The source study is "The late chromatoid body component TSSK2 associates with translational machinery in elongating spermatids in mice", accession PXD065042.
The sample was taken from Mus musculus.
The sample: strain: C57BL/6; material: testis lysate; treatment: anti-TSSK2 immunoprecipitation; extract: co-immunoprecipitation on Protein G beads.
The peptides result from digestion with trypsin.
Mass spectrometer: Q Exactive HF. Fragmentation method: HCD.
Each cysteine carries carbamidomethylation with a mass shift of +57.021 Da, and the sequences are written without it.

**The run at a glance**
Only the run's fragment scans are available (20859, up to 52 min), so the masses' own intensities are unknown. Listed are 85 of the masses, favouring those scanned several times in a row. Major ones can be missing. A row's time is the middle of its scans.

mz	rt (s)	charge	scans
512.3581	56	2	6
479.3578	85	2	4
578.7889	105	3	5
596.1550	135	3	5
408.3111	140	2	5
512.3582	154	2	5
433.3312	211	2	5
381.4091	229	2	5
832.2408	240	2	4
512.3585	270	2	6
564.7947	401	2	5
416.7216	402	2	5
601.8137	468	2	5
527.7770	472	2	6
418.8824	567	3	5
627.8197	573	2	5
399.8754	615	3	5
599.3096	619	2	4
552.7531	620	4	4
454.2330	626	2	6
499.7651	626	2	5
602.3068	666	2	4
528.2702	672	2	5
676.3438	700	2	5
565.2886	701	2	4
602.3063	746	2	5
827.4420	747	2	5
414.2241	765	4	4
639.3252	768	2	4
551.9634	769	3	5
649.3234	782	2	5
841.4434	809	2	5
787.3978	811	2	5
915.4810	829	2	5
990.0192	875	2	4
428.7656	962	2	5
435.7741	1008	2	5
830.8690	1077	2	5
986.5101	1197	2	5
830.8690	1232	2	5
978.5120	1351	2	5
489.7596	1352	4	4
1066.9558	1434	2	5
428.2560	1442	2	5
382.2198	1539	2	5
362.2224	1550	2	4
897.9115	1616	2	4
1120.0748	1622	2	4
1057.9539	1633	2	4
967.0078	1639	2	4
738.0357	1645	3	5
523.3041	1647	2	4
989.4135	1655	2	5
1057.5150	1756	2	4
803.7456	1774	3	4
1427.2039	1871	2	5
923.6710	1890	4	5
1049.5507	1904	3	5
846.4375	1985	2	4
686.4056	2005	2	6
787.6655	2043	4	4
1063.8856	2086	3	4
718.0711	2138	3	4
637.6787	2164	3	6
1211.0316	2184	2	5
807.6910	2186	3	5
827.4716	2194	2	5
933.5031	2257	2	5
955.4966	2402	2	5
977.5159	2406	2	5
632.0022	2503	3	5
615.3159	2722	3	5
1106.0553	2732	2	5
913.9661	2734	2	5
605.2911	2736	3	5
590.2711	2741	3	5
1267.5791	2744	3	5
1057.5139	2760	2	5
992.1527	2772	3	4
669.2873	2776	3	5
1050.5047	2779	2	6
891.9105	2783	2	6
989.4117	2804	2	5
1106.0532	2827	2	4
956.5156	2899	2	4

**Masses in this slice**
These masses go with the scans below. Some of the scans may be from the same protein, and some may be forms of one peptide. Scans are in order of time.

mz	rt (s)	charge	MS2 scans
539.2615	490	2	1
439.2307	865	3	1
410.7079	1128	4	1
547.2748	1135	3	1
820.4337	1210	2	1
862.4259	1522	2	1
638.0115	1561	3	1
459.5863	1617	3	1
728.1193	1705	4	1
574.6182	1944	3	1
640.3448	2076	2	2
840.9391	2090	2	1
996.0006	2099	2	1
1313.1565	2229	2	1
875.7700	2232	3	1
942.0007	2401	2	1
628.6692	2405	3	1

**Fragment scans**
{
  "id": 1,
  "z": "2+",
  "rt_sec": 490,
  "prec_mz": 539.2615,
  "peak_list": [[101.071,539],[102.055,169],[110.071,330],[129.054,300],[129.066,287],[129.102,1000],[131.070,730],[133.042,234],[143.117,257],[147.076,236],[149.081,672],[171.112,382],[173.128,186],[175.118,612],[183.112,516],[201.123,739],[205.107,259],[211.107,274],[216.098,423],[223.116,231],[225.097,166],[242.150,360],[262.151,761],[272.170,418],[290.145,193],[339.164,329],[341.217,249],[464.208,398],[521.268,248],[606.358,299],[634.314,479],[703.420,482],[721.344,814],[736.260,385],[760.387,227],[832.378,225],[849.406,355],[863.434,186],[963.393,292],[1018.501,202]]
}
Assigned peaks: Q immonium 101.071, a1 102.055, y1 175.118, a2 201.123, b2-H2O 211.107, y2 262.151, b3-H2O 339.164, y4 464.208, y6 634.314, y7 721.344, y8-NH3 832.378, y8 849.406
Suggested sequence: EVQSGLSDSR
How sure: firm, 99%
Other possibilities: -

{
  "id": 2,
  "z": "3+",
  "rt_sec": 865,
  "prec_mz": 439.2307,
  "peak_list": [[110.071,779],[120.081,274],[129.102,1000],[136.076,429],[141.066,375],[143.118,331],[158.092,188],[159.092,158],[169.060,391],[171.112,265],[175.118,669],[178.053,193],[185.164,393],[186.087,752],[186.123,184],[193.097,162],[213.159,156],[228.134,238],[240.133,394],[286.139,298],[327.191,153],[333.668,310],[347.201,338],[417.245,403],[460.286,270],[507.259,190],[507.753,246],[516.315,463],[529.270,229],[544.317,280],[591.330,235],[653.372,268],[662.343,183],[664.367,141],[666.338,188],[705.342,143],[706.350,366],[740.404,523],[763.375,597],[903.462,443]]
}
Assigned peaks: H immonium 110.071, Y immonium 136.076, a2 158.092, b2-NH3 169.060, y1 175.118, internal VL-CO 185.164, b2 186.087, internal VL 213.159, internal VQ 228.134, y5^2 327.191, y3 417.245, y8-H2O^2 507.259, y8-NH3^2 507.753, y4 516.315, y5 653.372, y6 740.404, y7 903.462
Suggested sequence: ANVQYSHVLER
How sure: firm, 99%
Other possibilities: -

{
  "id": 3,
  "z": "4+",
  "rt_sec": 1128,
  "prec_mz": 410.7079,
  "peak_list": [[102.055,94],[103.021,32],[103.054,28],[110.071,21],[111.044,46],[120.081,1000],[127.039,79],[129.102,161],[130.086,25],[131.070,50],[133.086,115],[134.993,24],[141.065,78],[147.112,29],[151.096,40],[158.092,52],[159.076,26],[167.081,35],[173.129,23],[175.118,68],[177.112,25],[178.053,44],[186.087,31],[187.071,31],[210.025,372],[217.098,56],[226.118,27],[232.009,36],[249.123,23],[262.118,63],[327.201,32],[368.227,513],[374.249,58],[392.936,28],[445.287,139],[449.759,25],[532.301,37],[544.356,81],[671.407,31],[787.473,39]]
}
Assigned peaks: E immonium 102.055, F immonium 120.081, y1-NH3 158.092, internal AD-CO 159.076, y1 175.118, internal NA 186.087, internal AD 187.071, b2 262.118, y3 374.249, y4 445.287, y8-H2O^2 449.759, y9^2 532.301, y5 544.356, y7 787.473
Suggested sequence: FNADEFEDKVAAKR
How sure: firm, 99%
Other possibilities: -

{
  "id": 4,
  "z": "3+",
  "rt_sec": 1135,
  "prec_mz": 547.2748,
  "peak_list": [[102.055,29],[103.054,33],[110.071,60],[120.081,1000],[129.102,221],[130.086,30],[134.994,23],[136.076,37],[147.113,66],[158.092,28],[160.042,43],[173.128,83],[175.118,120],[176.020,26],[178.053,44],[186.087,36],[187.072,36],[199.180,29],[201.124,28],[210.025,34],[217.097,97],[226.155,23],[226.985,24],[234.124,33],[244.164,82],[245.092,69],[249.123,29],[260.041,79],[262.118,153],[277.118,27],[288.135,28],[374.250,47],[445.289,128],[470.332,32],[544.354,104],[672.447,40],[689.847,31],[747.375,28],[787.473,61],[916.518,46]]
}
The same neutral mass as scan 3, at another charge and at about the same time. Shared peaks include that scan's b2, y1, y3, y4, y5 and y7.
Assigned peaks: E immonium 102.055, F immonium 120.081, y1-NH3 158.092, y1 175.118, internal NA 186.087, internal AD 187.072, a2 234.124, b2-NH3 245.092, internal EF-CO 249.123, b2 262.118, internal EF 277.118, y3 374.250, y4 445.289, y5 544.354, y6 672.447, y12^2 689.847, y7 787.473, y8 916.518
Suggested sequence: FNADEFEDKVAAKR
How sure: firm, 99%
Other possibilities: -

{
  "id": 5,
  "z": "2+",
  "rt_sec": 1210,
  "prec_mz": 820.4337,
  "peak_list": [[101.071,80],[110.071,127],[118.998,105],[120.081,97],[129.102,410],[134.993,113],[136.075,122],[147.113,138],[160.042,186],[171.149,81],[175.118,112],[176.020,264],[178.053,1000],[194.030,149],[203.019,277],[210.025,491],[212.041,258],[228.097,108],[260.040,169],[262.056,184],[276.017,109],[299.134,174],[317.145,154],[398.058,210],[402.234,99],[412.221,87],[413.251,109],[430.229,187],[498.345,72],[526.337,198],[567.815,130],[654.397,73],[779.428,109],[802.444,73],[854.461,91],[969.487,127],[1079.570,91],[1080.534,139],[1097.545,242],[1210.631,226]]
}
Assigned peaks: Q immonium 101.071, y1-H2O 129.102, Y immonium 136.075, y1 147.113, b3-H2O 228.097, b4-H2O 299.134, b4 317.145, a5 402.234, b5-H2O 412.221, b5 430.229, y7 854.461, y8 969.487, y9 1097.545, y10 1210.631
Suggested sequence: ASSALIQDSLKESYK
How sure: good, 90%
Other possibilities: -

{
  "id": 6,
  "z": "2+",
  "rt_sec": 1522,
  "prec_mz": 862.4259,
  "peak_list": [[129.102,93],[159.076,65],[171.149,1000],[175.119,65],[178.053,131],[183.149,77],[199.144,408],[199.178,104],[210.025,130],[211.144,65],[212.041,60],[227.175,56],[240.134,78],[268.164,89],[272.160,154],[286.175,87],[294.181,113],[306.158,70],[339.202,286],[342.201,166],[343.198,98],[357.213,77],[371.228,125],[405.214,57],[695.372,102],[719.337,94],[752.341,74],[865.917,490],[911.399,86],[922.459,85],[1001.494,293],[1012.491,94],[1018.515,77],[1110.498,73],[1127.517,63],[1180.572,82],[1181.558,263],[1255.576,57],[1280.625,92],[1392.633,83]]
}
Assigned peaks: b2 159.076, y1 175.119, b3 272.160, y2 306.158, b4 343.198, y8 911.399, y10 1110.498
Suggested sequence: TGLATVAAQGFQASDMR
How sure: firm, 99%
Other possibilities: -

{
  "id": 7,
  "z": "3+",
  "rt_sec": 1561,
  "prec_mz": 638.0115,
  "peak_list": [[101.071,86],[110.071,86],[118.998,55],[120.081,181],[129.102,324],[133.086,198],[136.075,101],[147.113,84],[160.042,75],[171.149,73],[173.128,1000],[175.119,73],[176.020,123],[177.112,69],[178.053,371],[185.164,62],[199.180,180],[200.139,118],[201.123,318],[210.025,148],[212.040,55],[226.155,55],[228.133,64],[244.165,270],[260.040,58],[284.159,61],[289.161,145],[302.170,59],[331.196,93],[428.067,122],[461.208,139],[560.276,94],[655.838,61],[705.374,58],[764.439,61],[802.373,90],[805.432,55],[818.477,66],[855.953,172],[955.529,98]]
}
Assigned peaks: H immonium 110.071, F immonium 120.081, y1-H2O 129.102, y1 147.113, a2 173.128, b2 201.123, y2-H2O 226.155, internal GAV 228.133, y2 244.165, b3-H2O 284.159, b3 302.170, y3 331.196, y12^2 655.838, y13^2 705.374, y15^2 805.432, y8 818.477, y16^2 855.953, y9 955.529
Suggested sequence: TVTSLVSHMHGAVLFSPK picked at isotope +1
How sure: firm, 99%
Other possibilities: -

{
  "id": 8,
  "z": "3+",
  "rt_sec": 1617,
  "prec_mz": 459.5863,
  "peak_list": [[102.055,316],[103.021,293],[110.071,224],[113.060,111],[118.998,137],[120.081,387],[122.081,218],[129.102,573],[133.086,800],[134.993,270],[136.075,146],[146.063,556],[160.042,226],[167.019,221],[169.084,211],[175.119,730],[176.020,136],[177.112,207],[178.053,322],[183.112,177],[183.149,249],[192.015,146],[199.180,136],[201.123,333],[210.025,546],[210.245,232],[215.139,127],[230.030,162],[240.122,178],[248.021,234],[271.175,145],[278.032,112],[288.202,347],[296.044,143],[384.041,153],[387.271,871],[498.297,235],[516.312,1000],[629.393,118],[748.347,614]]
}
Assigned peaks: E immonium 102.055, F immonium 120.081, y1 175.119, b3-H2O^2 177.112, y2-NH3 271.175, y2 288.202, y3 387.271, y4-H2O 498.297, y4 516.312, y5 629.393, b6 748.347
Suggested sequence: KIEFDDLEVIR
How sure: firm, 99%
Other possibilities: -

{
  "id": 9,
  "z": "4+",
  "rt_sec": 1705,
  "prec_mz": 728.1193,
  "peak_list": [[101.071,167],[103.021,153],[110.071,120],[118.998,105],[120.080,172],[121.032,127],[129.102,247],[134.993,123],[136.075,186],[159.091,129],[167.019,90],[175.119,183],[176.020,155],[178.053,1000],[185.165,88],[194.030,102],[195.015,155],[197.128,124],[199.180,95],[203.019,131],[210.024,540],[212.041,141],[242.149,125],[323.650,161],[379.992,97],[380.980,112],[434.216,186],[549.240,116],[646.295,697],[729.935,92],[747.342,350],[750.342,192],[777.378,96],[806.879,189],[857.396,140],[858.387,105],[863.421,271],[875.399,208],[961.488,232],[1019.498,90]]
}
Assigned peaks: Q immonium 101.071, H immonium 110.071, F immonium 120.080, y1 175.119, internal PV 197.128, internal IQ 242.149, y5^2 323.650, y3 434.216, y4 549.240, y5 646.295, y6 747.342, b14^2 750.342, b15^2 806.879, y7-H2O 857.396, b16^2 863.421, y7 875.399, b18^2 961.488
Suggested sequence: KPESLTADDFSNGHILPVIQTPDMQR
How sure: good, 90%
Other possibilities: -

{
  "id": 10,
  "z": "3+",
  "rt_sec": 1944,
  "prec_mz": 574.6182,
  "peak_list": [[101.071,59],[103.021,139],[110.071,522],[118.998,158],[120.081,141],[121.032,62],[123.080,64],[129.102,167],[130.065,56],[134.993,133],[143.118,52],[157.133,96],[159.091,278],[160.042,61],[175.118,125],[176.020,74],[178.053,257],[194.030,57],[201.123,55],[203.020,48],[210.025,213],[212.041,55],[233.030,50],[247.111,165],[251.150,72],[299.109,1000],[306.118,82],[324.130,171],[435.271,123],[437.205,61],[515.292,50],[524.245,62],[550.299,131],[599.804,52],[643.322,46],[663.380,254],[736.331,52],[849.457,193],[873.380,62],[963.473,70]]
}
Assigned peaks: H immonium 110.071, F immonium 120.081, W immonium 159.091, y1 175.118, internal LS 201.123, internal HL 251.150, b3-H2O 306.118, b3 324.130, y3 435.271, b8^2 437.205, b5 524.245, y4 550.299, y9^2 599.804, y10^2 643.322, y5 663.380, b7 736.331, y6 849.457, b8 873.380
Suggested sequence: GEHLSPDHWLDLFR
How sure: firm, 99%
Other possibilities: -

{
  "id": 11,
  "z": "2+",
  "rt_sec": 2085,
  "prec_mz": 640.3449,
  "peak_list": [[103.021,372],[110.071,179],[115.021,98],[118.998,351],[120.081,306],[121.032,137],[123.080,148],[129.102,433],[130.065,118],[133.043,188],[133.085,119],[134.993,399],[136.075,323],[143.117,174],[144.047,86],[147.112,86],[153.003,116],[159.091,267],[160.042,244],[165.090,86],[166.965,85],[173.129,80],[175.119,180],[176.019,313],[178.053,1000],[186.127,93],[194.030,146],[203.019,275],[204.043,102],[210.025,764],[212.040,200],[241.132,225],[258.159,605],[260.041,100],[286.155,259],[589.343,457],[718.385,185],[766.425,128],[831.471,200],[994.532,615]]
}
Assigned peaks: F immonium 120.081, Y immonium 136.075, W immonium 159.091, y1 175.119, a2 258.159, b2 286.155, y5 589.343, y6 718.385, y7 831.471, y8 994.532
Suggested sequence: WVYLEPIFGR
How sure: firm, 99%
Other possibilities: -

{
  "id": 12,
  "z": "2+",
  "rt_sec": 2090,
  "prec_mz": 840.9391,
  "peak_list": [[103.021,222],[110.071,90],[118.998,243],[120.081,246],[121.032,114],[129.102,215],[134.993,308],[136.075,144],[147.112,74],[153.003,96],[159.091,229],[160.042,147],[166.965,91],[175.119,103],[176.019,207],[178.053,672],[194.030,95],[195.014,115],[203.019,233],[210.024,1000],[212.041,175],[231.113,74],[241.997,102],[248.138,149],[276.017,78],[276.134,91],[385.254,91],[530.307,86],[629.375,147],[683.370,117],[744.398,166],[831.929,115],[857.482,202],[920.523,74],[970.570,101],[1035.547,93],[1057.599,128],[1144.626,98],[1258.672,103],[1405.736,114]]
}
Assigned peaks: F immonium 120.081, y1 175.119, a2 248.138, b2 276.134, y4 530.307, y5 629.375, y6 744.398, parent-H2O^2 831.929, y7 857.482, y8 970.570, y9 1057.599, y10 1144.626, y11 1258.672, y12 1405.736
Suggested sequence: QFFNSSIIDVLNQR
How sure: firm, 99%
Other possibilities: -

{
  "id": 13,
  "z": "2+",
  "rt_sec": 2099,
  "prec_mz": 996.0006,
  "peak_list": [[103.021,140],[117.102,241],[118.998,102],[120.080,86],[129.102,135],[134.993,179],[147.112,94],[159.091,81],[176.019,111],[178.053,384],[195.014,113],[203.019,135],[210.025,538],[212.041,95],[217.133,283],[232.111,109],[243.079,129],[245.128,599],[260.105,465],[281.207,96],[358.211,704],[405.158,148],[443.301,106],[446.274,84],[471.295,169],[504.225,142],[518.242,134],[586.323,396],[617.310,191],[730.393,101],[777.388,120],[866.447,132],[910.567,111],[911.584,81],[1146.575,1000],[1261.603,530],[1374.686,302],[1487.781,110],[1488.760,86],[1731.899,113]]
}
Assigned peaks: F immonium 120.080, y1-H2O 129.102, y1 147.112, W immonium 159.091, a2 232.111, b2 260.105, internal PFL 358.211, internal CPF 405.158, y3 446.274, internal PFLI 471.295, b4 504.225, internal CPFL 518.242, internal PFLID 586.323, b5 617.310, b6 730.393, y15^2 866.447, y10 1146.575, y11 1261.603, y12 1374.686, y13 1487.781, y15 1731.899
Suggested sequence: VCPFLIDPSSQATEWLK
How sure: good, 90%
Other possibilities: -

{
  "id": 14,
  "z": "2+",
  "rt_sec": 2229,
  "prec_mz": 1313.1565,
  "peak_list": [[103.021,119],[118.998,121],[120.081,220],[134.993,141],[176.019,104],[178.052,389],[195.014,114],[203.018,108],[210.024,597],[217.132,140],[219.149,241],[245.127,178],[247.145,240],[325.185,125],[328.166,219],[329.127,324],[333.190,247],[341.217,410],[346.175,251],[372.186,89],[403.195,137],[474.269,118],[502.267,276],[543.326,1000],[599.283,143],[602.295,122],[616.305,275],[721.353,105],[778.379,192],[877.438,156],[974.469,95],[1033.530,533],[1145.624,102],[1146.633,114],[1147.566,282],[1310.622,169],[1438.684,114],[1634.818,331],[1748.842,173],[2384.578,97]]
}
Assigned peaks: F immonium 120.081, internal PF-CO 217.132, a2 219.149, internal PF 245.127, b2 247.145, internal PVQ 325.185, internal PFT-H2O 328.166, y2 333.190, internal PFT 346.175, internal TGVN 372.186, internal PFTG 403.195, internal PFTGV 502.267, y4 543.326, b5-H2O 602.295, internal PFTGVN 616.305, b6 721.353, b7 778.379, b8 877.438, b9-NH3 974.469, y8 1033.530, y9 1147.566, y10 1310.622, y11 1438.684, y13 1634.818, y14 1748.842
Suggested sequence: VFEPFTGVNPVQYNPYTEPLWK
How sure: firm, 99%
Other possibilities: -

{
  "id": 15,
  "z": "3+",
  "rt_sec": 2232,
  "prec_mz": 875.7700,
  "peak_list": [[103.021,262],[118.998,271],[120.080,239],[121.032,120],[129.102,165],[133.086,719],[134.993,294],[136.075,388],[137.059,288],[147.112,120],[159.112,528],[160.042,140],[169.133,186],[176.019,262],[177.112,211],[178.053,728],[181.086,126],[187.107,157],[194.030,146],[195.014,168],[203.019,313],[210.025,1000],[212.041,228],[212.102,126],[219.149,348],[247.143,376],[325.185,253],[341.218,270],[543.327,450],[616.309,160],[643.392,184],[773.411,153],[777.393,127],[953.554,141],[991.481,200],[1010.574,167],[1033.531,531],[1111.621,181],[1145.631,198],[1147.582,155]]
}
Same neutral mass as scan 14, in a different charge state and at about the same time. Shared peaks include that scan's b2, y4, y8 and y9.
Assigned peaks: F immonium 120.080, y1-H2O 129.102, Y immonium 136.075, y1 147.112, a2 219.149, b2 247.143, internal PVQ 325.185, y4 543.327, internal PFTGVN 616.309, y6 773.411, b9 991.481, y8 1033.531, y9 1147.582
Suggested sequence: VFEPFTGVNPVQYNPYTEPLWK
How sure: good, 90%
Other possibilities: -

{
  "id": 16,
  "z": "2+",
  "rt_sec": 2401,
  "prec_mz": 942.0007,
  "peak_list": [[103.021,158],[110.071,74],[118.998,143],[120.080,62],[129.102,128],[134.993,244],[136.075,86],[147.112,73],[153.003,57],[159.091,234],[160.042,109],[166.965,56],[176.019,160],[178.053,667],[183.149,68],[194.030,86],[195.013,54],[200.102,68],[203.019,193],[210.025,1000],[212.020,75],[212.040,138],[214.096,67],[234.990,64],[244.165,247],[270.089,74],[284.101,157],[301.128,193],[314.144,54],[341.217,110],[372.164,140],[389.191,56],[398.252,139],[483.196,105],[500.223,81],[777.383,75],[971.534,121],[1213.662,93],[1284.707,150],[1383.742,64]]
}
Assigned peaks: y1-H2O 129.102, y1 147.112, W immonium 159.091, y2 244.165, b2-NH3 284.101, b2 301.128, internal NAQ 314.144, b3 372.164, b4-NH3 483.196, b4 500.223, y9 971.534, y11 1213.662, y12 1284.707
Suggested sequence: WNAQVAEIAEELATLPK
How sure: firm, 99%
Other possibilities: -

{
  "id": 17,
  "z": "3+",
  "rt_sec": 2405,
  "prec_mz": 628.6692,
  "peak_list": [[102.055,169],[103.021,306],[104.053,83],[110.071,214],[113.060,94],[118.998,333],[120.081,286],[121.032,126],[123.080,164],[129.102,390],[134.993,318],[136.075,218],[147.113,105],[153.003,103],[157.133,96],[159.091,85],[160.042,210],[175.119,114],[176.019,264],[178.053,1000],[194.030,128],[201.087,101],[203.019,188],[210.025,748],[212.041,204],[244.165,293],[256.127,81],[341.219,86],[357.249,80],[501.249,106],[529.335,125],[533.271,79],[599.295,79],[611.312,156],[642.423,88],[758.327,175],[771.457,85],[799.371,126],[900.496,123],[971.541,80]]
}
Assigned peaks: E immonium 102.055, y1-H2O 129.102, y1 147.113, W immonium 159.091, y2 244.165, y3 357.249, y5 529.335, b5 599.295, y6 642.423, y7 771.457, b7 799.371, y8 900.496, y9 971.541
Suggested sequence: WNAQVAEIAEELATLPK picked at isotope +1
How sure: firm, 99%
Other possibilities: -

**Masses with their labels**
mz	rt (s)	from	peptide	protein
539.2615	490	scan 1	EVQSGLSDSR	Dync2h1
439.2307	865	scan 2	ANVQYSHVLER	Dync2h1
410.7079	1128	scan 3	FNADEFEDKVAAKR	Rpl10l
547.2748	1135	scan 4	FNADEFEDKVAAKR	Rpl10l
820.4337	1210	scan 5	ASSALIQDSLKESYK	Dync2h1
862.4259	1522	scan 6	TGLATVAAQGFQASDMR	Dync2h1
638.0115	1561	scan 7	TVTSLVSHMHGAVLFSPK picked at isotope +1	Dync2h1
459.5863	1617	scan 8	KIEFDDLEVIR	Dync2h1
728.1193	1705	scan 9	KPESLTADDFSNGHILPVIQTPDMQR	Dync2h1
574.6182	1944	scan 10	GEHLSPDHWLDLFR	Dync2h1
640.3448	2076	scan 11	WVYLEPIFGR	Dync2h1
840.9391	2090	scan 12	QFFNSSIIDVLNQR	Dync2h1
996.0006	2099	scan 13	VCPFLIDPSSQATEWLK	Dync2h1
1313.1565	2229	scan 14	VFEPFTGVNPVQYNPYTEPLWK	Dync2h1
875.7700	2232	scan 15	VFEPFTGVNPVQYNPYTEPLWK	Dync2h1
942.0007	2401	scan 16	WNAQVAEIAEELATLPK	Dync2h1
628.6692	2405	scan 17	WNAQVAEIAEELATLPK picked at isotope +1	Dync2h1

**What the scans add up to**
- Scans 1, 2, 5, 6, 7, 8, 9, 10, 11, 12, 13, 14, 15, 16 and 17: 13 peptides of Cytoplasmic dynein 2 heavy chain 1 (Dync2h1, Q45VK7). These scans cover residues 361-382, 541-550, 727-743, 1087-1097, 1202-1215, 1349-1358, 2245-2270, 2663-2680, 3094-3104, 3185-3201, 3275-3291, 3465-3479 and 3945-3958 of its 4306 residues.